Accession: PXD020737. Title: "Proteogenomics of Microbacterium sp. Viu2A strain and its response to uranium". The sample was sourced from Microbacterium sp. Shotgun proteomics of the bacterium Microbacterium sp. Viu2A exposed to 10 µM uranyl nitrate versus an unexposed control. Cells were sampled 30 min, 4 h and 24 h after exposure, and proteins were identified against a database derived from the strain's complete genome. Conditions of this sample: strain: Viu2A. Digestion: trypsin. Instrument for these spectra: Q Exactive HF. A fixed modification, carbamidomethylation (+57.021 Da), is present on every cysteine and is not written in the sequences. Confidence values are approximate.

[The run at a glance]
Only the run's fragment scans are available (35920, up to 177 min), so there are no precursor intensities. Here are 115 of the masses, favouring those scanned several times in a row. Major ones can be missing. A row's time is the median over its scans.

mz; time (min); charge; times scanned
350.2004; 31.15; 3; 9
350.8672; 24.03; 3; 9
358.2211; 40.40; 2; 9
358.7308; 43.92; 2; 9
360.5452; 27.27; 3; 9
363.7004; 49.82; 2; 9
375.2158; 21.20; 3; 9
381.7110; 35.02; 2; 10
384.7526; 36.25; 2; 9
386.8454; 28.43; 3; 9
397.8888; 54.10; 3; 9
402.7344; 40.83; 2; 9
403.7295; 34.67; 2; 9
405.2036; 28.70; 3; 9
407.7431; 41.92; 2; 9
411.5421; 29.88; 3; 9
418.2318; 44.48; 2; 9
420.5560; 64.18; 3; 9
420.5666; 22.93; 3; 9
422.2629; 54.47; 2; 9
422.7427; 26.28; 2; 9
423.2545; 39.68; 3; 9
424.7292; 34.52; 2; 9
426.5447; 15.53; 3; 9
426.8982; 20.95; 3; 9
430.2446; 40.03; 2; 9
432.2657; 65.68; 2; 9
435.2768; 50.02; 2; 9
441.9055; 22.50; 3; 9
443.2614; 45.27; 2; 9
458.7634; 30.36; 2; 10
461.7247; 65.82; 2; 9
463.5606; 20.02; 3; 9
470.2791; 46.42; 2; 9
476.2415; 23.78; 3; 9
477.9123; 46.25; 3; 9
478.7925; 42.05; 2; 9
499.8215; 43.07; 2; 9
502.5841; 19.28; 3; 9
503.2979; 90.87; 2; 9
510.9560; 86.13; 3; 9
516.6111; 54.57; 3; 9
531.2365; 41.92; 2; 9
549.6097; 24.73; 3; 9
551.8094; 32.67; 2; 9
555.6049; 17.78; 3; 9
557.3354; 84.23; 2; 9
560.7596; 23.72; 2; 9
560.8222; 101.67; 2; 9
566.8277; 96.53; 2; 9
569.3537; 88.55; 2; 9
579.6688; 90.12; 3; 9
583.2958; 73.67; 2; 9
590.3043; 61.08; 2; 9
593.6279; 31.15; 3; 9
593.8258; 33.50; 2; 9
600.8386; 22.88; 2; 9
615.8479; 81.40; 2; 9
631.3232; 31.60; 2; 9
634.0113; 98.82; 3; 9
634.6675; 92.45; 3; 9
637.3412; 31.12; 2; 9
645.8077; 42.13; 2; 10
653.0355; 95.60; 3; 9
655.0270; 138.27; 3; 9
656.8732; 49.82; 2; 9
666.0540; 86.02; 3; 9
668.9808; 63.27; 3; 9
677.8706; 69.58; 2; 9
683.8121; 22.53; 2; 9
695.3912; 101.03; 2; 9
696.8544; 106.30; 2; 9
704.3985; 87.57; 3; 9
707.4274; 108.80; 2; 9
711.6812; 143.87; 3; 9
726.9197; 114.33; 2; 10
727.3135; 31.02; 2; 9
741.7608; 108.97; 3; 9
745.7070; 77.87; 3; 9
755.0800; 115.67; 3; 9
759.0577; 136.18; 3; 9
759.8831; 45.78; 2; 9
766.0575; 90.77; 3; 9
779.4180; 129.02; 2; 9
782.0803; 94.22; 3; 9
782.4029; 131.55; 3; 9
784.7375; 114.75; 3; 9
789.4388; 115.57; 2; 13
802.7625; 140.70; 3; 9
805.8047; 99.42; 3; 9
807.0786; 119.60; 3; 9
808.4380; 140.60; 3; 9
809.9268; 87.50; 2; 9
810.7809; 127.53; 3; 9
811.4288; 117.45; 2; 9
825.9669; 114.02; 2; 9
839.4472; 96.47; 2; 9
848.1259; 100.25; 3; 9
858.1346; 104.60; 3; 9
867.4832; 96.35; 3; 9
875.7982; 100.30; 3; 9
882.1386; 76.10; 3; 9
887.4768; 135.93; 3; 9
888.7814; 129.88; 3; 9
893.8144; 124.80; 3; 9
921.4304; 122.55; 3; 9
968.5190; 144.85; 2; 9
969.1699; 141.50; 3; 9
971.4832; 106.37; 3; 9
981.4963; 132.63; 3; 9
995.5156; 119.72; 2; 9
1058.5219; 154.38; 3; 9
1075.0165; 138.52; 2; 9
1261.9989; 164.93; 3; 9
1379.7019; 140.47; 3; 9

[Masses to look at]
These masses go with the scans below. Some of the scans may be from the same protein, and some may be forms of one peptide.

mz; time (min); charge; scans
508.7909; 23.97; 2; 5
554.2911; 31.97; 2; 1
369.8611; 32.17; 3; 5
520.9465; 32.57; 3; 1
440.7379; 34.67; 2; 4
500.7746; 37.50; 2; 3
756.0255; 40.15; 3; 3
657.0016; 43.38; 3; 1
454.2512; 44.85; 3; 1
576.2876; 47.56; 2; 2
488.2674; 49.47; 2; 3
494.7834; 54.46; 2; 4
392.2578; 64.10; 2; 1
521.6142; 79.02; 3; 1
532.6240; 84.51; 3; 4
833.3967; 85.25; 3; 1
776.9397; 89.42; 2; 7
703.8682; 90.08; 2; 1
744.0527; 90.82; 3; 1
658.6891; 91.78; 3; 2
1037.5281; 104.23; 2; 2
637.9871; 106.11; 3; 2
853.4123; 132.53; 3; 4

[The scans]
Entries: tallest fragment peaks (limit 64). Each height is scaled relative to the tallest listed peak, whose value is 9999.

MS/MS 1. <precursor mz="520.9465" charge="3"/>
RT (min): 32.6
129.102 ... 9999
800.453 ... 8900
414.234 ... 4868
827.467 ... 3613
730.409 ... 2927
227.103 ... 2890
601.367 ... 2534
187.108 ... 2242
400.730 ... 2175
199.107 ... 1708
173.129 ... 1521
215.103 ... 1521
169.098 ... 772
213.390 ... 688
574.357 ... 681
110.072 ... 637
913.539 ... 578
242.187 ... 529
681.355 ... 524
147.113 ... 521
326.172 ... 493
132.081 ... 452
Marked peaks: nothing assigned
Assignment: none found

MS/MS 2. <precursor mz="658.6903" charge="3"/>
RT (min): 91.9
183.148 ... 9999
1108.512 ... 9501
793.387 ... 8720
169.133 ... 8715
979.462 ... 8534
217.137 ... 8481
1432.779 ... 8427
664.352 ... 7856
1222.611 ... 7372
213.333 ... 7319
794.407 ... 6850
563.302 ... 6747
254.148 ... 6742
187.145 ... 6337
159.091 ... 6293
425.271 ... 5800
Marked peaks:
  563.302 y5
  664.352 y6
  793.387 y7
  979.462 y8
  1108.512 y9
  159.091 Imm-W
Assignment: ATIGTVPILEWETPGHPR (0.90)
Source protein: L-lactate dehydrogenase (NMQ05_08265, A0ACD4BB00, Microbacterium maritypicum)

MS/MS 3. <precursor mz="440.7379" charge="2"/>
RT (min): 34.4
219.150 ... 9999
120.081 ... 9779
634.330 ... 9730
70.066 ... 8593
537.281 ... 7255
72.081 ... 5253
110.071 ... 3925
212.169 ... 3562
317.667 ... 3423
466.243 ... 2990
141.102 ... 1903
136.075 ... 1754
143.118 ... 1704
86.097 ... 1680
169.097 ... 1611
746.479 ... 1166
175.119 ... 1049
Marked peaks:
  175.119 y1
  466.243 y3
  537.281 y4
  634.330 y5
  317.667 y5 2+
  219.150 a2
  141.102 PA-CO internal
  169.097 PA internal
  70.066 Imm-P
  72.081 Imm-V
  120.081 Imm-F
  136.075 Imm-Y
Assignment: FVPAYQR (0.98)
Source protein: AI-2E family transporter (F6W70_08980, A0AAD4A075, Microbacterium maritypicum)

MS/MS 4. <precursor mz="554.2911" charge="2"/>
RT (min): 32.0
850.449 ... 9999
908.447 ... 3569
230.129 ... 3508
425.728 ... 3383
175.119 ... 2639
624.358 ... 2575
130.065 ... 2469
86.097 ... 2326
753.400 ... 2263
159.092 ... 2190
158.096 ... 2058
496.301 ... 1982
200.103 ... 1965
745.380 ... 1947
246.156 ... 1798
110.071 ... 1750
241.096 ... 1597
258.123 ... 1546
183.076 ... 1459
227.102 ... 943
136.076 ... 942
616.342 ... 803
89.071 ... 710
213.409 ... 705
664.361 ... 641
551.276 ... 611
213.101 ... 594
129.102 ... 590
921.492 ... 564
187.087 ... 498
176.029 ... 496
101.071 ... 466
Marked peaks:
  175.119 y1
  246.156 y2
  496.301 y4
  624.358 y5
  753.400 y6
  850.449 y7
  425.728 y7 2+
  921.492 y8
  258.123 b2
  230.129 a2
  227.102 PE internal
  86.097 Imm-L/I
  101.071 Imm-Q
  110.071 Imm-H
  159.092 Imm-W
Assignment: WAPEQHLAR (0.99)
Source protein: adenosine deaminase (add1, A0A4Y4B7Y2, Microbacterium maritypicum)

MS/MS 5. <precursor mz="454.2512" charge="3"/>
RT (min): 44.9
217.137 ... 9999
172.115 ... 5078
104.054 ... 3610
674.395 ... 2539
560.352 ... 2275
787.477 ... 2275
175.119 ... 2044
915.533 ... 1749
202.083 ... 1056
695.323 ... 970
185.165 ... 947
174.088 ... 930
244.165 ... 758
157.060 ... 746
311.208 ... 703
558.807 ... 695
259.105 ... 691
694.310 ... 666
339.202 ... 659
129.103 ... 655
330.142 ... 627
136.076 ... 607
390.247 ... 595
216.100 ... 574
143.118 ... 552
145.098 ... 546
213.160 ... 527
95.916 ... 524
Marked peaks:
  175.119 y1
  390.247 y3
  560.352 y5
  674.395 y6
  787.477 y7
  915.533 y9
  558.807 y11 2+
  217.137 a2
  174.088 NS-CO internal
  202.083 NS internal
  216.100 SGA internal
  259.105 NSG internal
  330.142 NSGA internal
  104.054 Imm-M
Assignment: MINSGALNGLSKR (0.99)
Source protein: Leucine--tRNA ligase (leuS, A0A4Y4B777, Microbacterium maritypicum)

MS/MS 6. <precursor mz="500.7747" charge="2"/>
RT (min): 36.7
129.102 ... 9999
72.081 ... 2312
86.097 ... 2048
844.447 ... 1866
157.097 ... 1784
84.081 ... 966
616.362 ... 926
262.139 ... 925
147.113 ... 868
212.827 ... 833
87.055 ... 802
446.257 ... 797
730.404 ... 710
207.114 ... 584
Marked peaks:
  147.113 y1
  262.139 y2
  446.257 y4
  616.362 y6
  730.404 y7
  844.447 y8
  157.097 b2
  129.102 a2
  72.081 Imm-V
  84.081 Imm-K-NH3
  86.097 Imm-L/I
  87.055 Imm-N
Assignment: GVNNGLALDK (0.99)
Source protein: M18 family aminopeptidase (PWF71_14280, A0AAJ5VA27, Microbacterium maritypicum)

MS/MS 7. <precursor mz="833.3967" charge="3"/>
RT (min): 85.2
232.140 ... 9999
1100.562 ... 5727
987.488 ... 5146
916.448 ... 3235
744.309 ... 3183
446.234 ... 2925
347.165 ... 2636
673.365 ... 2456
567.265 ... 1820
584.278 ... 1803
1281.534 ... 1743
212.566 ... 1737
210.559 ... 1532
Marked peaks:
  232.140 y2
  347.165 y3
  446.234 y4
  673.365 y6
  916.448 y8
  987.488 y9
  1100.562 y10
  584.278 b5
  744.309 b6
  1281.534 b11-H2O
Assignment: SPVNWCPNDQTVLANEQVVDGR (0.90)
Source protein: Leucine--tRNA ligase (leuS, A0A4Y4B777, Microbacterium maritypicum)

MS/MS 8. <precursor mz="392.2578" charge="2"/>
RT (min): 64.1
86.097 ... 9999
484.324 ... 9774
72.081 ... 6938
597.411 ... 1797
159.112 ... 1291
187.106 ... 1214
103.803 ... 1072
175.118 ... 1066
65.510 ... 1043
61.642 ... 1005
Marked peaks:
  175.118 y1
  484.324 y4
  597.411 y5
  187.106 b2
  159.112 a2
  72.081 Imm-V
  86.097 Imm-L/I
Assignment: VSLPVLR (0.98)
Source protein: indole-3-glycerol-phosphate synthase (trpC1, A0A4Y4B577, Microbacterium maritypicum)

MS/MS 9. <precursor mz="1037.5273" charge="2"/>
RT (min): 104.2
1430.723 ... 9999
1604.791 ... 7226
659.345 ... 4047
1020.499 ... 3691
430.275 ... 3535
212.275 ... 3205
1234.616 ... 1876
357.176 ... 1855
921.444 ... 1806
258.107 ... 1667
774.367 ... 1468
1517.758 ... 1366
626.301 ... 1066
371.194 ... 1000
Marked peaks:
  430.275 y4
  659.345 y7
  774.367 y8
  921.444 y9
  1020.499 y10
  1234.616 y12
  1430.723 y14
  1517.758 y15
  1604.791 y16
  371.194 b4
  258.107 AGE internal
  357.176 AGEV internal
Assignment: IAGEVSSPVDVVFDGGDAALR (0.99)
Source protein: Leucine--tRNA ligase (leuS, A0A4Y4B777, Microbacterium maritypicum)

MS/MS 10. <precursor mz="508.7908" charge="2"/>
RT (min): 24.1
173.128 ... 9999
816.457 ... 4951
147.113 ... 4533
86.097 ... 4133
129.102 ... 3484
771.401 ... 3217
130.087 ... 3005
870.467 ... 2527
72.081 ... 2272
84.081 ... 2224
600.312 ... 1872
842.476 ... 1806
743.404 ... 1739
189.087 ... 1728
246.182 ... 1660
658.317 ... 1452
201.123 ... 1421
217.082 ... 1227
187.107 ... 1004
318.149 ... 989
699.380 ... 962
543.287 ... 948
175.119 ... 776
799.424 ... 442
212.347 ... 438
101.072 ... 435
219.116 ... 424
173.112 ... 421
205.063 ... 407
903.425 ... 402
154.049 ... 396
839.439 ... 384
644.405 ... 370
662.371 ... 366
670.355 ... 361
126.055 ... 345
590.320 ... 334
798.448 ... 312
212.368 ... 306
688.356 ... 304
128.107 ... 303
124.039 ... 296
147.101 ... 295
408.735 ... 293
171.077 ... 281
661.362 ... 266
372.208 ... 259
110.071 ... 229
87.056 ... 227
Marked peaks:
  147.113 y1
  246.182 y2
  644.405 y5
  816.457 y7
  408.735 y7 2+
  201.123 b2
  658.317 b6
  771.401 b7
  870.467 b8
  129.102 y1-H2O
  130.087 y1-NH3
  798.448 y7-H2O
  799.424 y7-NH3
  173.128 a2
  743.404 a7
  842.476 a8
  72.081 Imm-V
  84.081 Imm-K-NH3
  86.097 Imm-L/I
Assignment: SIGDREIVK (0.99)
Source protein: Leucine--tRNA ligase (leuS, A0A4Y4B777, Microbacterium maritypicum)

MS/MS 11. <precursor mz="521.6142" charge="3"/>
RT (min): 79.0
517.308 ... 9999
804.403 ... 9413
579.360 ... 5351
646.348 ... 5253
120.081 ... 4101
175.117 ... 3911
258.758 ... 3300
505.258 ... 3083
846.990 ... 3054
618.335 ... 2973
Marked peaks:
  175.117 y1
  517.308 y5
  646.348 y6
  505.258 b5
  618.335 b6
  804.403 b8
  120.081 Imm-F
Assignment: RFGGSLADLEAVTAR (0.90)
Source protein: indole-3-glycerol-phosphate synthase (trpC1, A0A4Y4B577, Microbacterium maritypicum)

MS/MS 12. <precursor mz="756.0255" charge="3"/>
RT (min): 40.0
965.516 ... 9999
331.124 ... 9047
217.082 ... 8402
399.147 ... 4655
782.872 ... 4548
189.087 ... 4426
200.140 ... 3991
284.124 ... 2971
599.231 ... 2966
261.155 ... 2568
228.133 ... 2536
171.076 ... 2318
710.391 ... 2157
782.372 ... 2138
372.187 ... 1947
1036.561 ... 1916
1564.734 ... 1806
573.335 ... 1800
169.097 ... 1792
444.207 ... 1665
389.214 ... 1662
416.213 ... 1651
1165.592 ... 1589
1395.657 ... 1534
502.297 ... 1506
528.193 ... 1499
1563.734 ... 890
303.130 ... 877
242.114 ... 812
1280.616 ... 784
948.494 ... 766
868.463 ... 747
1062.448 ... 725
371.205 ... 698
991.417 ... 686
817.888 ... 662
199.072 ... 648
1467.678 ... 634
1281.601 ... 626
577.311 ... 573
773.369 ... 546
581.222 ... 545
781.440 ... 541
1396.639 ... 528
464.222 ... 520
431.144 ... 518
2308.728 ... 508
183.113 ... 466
Marked peaks:
  261.155 y2
  389.214 y3
  502.297 y4
  573.335 y5
  710.391 y6
  868.463 y8
  965.516 y9
  1036.561 y10
  1165.592 y11
  1280.616 y12
  1395.657 y13
  1563.734 y15
  782.372 y15 2+
  817.888 y16 2+
  217.082 b2
  331.124 b3
  444.207 b4
  371.205 y3-H2O
  372.187 y3-NH3
  948.494 y9-NH3
  773.369 y15-H2O 2+
  199.072 b2-H2O
  189.087 a2
  303.130 a3
  416.213 a4
  169.097 AP internal
  200.140 NL-CO internal
  228.133 NL internal
  284.124 PAD internal
  399.147 PADD internal
  464.222 PSAHA internal
  528.193 PADDE internal
  577.311 PSAHAI internal
  599.231 PADDEA internal
Assignment: SENLSTAPADDEAPSAHAIQNK (0.99)
Source protein: Leucine--tRNA ligase (leuS, A0A4Y4B777, Microbacterium maritypicum)

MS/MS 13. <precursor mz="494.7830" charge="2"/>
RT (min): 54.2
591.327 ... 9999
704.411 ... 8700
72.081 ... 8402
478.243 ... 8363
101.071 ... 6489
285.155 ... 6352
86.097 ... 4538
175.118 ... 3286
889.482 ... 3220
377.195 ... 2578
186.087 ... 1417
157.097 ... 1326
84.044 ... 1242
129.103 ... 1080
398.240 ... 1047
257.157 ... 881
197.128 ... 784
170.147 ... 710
Marked peaks:
  175.118 y1
  377.195 y3
  478.243 y4
  591.327 y5
  704.411 y6
  889.482 y8
  157.097 b2
  285.155 b3
  398.240 b4
  129.103 a2
  257.157 a3
  186.087 GQ internal
  72.081 Imm-V
  84.044 Imm-Q-NH3
  86.097 Imm-L/I
  101.071 Imm-Q
Assignment: VGQLITAMR (0.98)
Source protein: adenosine deaminase (add1, A0A4Y4B7Y2, Microbacterium maritypicum)

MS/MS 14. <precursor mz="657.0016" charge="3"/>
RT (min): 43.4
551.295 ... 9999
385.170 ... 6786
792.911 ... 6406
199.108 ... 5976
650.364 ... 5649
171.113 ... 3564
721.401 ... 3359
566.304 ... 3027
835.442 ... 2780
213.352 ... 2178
Marked peaks:
  551.295 y5
  650.364 y6
  721.401 y7
  835.442 y8
  792.911 y15 2+
  199.108 b2
  385.170 b4
  171.113 a2
  566.304 PRPSQ internal
Assignment: TPADPRPSQPSNAVAAYAR (0.90)
Source protein: AI-2E family transporter (F6W70_08980, A0AAD4A075, Microbacterium maritypicum)

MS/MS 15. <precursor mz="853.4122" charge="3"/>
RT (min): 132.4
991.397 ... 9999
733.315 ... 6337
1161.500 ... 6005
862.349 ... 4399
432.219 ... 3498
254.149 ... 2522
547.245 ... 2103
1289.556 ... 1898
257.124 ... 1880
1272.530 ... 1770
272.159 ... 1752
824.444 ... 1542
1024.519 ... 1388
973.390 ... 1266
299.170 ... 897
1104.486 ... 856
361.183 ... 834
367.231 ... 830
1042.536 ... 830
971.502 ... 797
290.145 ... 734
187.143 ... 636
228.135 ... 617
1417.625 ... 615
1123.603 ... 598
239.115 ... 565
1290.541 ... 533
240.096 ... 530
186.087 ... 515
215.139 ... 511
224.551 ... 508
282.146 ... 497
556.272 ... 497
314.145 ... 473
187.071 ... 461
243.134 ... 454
Marked peaks:
  290.145 y2
  361.183 y3
  432.219 y4
  547.245 y5
  733.315 y7
  862.349 y8
  991.397 y9
  1104.486 y10
  1161.500 y11
  1289.556 y12
  1417.625 y13
  272.159 b3
  971.502 b9
  1042.536 b10
  973.390 y9-H2O
  1272.530 y12-NH3
  254.149 b3-H2O
  367.231 b4-H2O
  824.444 b8-H2O
  1024.519 b10-H2O
  1123.603 b11-H2O
  186.087 QG internal
  187.071 EG internal
  187.143 LT-CO internal
  215.139 LT internal
  228.135 VQ internal
  243.134 LE internal
  257.124 QQ internal
  299.170 AVQ internal
  314.145 QQG internal
Assignment: GLTLEQTVEAVQQGIEEGEDAADR (0.99)
Source protein: adenosine deaminase (add1, A0A4Y4B7Y2, Microbacterium maritypicum)

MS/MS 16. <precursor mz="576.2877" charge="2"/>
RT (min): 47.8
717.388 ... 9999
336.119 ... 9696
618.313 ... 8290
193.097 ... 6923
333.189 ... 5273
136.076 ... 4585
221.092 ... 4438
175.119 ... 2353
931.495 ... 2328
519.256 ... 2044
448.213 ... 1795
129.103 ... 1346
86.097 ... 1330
Marked peaks:
  175.119 y1
  333.189 y3
  448.213 y4
  519.256 y5
  618.313 y6
  717.388 y7
  931.495 y9
  221.092 b2
  336.119 b3
  193.097 a2
  136.076 Imm-Y
Assignment: GYDVVVADSAR (0.99)
Source protein: M18 family aminopeptidase (PWF71_14280, A0AAJ5VA27, Microbacterium maritypicum)

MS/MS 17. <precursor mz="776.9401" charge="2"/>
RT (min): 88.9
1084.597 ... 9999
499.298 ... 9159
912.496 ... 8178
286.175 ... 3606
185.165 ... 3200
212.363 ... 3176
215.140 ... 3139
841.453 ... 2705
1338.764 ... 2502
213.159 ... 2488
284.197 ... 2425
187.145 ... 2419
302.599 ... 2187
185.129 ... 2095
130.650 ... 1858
Marked peaks:
  499.298 y5
  841.453 y8
  912.496 y9
  1338.764 y13
  215.140 b2
  286.175 b3
  187.145 a2
  185.129 LA internal
  284.197 IAV internal
Assignment: TLALEIAVQDPAGVR (0.90)
Source protein: PF03932 family protein CutC (cutC, A0AAD3X4G7, Microbacterium maritypicum)

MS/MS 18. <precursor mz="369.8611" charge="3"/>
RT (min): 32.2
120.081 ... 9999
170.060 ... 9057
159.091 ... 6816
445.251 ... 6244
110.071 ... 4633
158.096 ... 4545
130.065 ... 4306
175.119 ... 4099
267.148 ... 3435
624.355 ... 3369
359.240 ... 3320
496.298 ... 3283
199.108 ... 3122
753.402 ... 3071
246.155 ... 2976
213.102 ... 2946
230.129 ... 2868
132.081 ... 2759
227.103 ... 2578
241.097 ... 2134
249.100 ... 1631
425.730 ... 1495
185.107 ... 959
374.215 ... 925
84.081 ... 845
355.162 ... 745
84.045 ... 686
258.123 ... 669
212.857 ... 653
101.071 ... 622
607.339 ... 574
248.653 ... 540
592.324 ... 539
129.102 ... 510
The same neutral mass as scan 4, in a different charge state and at about the same time. The peaks in common include that scan's b2, y1, y2, y4, y5, y6 and y7 2+.
Marked peaks:
  175.119 y1
  246.155 y2
  359.240 y3
  496.298 y4
  248.653 y4 2+
  624.355 y5
  753.402 y6
  425.730 y7 2+
  258.123 b2
  230.129 a2
  355.162 PEQ internal
  84.045 Imm-E-H2O
  101.071 Imm-Q
  110.071 Imm-H
  159.091 Imm-W
Assignment: WAPEQHLAR (0.99)
Source protein: adenosine deaminase (add1, A0A4Y4B7Y2, Microbacterium maritypicum)

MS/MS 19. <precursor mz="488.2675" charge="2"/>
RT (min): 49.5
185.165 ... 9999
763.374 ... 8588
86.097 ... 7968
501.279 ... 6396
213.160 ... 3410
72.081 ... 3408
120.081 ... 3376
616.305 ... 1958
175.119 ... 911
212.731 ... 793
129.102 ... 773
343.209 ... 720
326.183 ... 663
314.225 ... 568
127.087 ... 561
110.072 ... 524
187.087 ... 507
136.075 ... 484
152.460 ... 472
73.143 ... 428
Marked peaks:
  175.119 y1
  343.209 y3
  501.279 y5
  616.305 y6
  763.374 y7
  213.160 b2
  326.183 y3-NH3
  185.165 a2
  72.081 Imm-V
  86.097 Imm-L/I
  120.081 Imm-F
Assignment: LVFDSAPAR (0.99)
Source protein: N-acetylglucosamine-6-phosphate deacetylase (nagA, A0AAD3ZYK9, Microbacterium maritypicum)

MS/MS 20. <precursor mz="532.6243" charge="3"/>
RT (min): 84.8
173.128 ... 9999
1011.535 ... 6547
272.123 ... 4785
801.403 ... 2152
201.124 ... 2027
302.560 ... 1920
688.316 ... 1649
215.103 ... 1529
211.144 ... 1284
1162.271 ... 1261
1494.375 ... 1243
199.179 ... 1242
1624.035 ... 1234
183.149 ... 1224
Marked peaks:
  688.316 y6
  801.403 y7
  1011.535 y9
  201.124 b2
  173.128 a2
  183.149 IP-CO internal
  211.144 IP internal
  215.103 VD internal
  272.123 DVG internal
Assignment: TVDVGIPILSMHSAR (0.90)
Source protein: M18 family aminopeptidase (PWF71_14280, A0AAJ5VA27, Microbacterium maritypicum)

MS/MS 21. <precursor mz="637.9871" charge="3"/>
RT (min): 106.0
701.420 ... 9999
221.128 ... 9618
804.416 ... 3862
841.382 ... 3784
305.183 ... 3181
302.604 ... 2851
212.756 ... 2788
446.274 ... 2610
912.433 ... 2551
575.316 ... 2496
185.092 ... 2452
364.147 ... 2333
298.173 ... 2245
Marked peaks:
  446.274 y4
  575.316 y5
  804.416 y7
  364.147 b3
  221.128 a2
Assignment: TFDLTTAVMQTQEGLTR (0.90)
Source protein: adenosine deaminase (add1, A0A4Y4B7Y2, Microbacterium maritypicum)

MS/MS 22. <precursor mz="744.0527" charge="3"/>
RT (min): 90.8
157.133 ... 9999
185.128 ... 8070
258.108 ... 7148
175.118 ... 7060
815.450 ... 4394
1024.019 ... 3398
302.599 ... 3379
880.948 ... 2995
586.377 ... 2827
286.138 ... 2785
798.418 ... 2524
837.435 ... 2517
Marked peaks:
  175.118 y1
  586.377 y5
  815.450 y8
  837.435 y16 2+
  880.948 y17 2+
  185.128 b2
  798.418 y8-NH3
  157.133 a2
  258.108 AGE internal
  286.138 GEV internal
Assignment: IAGEVSSPVDVVFDGGDAALRR (0.90)
Source protein: Leucine--tRNA ligase (leuS, A0A4Y4B777, Microbacterium maritypicum)

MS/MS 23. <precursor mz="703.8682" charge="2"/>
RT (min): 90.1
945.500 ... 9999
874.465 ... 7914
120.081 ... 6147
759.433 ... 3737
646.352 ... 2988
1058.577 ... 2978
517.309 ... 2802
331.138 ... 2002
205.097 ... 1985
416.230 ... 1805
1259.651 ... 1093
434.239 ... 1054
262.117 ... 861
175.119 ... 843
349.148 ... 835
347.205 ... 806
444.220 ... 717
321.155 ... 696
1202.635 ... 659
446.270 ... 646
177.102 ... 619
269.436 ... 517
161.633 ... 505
Against scan 11, the neutral mass is about 156.10 Da lighter. Shared peaks include that scan's y1, y5 and y6.
Marked peaks:
  175.119 y1
  347.205 y3
  446.270 y4
  517.309 y5
  646.352 y6
  759.433 y7
  874.465 y8
  945.500 y9
  1058.577 y10
  1202.635 y12
  1259.651 y13
  205.097 b2
  262.117 b3
  349.148 b4
  331.138 b4-H2O
  444.220 b5-H2O
  177.102 a2
  321.155 a4
  120.081 Imm-F
Assignment: FGGSLADLEAVTAR (0.99)
Source protein: indole-3-glycerol-phosphate synthase (trpC1, A0A4Y4B577, Microbacterium maritypicum)

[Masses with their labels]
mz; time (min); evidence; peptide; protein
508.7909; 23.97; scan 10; SIGDREIVK; leuS
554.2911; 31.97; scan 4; WAPEQHLAR; add1
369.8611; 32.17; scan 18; WAPEQHLAR; add1
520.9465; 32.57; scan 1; unlabelled; -
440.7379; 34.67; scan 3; FVPAYQR; AI-2E family transporter (A0AAD4A075)
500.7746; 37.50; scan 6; GVNNGLALDK; M18 family aminopeptidase (A0AAJ5VA27)
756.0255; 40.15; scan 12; SENLSTAPADDEAPSAHAIQNK; leuS
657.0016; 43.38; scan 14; TPADPRPSQPSNAVAAYAR; AI-2E family transporter (A0AAD4A075)
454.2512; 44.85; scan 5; MINSGALNGLSKR; leuS
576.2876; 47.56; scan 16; GYDVVVADSAR; M18 family aminopeptidase (A0AAJ5VA27)
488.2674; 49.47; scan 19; LVFDSAPAR; nagA
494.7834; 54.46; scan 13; VGQLITAMR; add1
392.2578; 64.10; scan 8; VSLPVLR; trpC1
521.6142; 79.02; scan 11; RFGGSLADLEAVTAR; trpC1
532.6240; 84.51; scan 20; TVDVGIPILSMHSAR; M18 family aminopeptidase (A0AAJ5VA27)
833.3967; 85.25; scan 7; SPVNWCPNDQTVLANEQVVDGR; leuS
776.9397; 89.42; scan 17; TLALEIAVQDPAGVR; cutC
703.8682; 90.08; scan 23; FGGSLADLEAVTAR; trpC1
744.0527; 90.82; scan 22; IAGEVSSPVDVVFDGGDAALRR; leuS
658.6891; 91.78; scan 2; ATIGTVPILEWETPGHPR; L-lactate dehydrogenase (A0ACD4BB00)
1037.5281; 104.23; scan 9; IAGEVSSPVDVVFDGGDAALR; leuS
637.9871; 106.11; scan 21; TFDLTTAVMQTQEGLTR; add1
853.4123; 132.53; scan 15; GLTLEQTVEAVQQGIEEGEDAADR; add1

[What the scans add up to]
- Scans 3 and 14: 2 peptides of AI-2E family transporter (F6W70_08980, A0AAD4A075, Microbacterium maritypicum). These scans cover residues 14-32 and 212-218 of its 382 residues.
- Scans 4, 13, 15, 18 and 21: 4 peptides of adenosine deaminase (add1, A0A4Y4B7Y2, Microbacterium maritypicum). These scans cover residues 75-91, 112-144 and 151-159 of its 371 residues.
- Scans 5, 7, 9, 10, 12 and 22: 6 peptides of Leucine--tRNA ligase (leuS, A0A4Y4B777, Microbacterium maritypicum). These scans cover residues 7-28, 170-191, 428-440, 684-705 and 840-848 of its 863 residues.
- Scans 6, 16 and 20: 3 peptides of M18 family aminopeptidase (PWF71_14280, A0AAJ5VA27, Microbacterium maritypicum). These scans cover residues 160-169, 204-214 and 392-406 of its 427 residues.
- Scans 8, 11 and 23: 3 peptides of indole-3-glycerol-phosphate synthase (trpC1, A0A4Y4B577, Microbacterium maritypicum). These scans cover residues 94-115 of its 257 residues.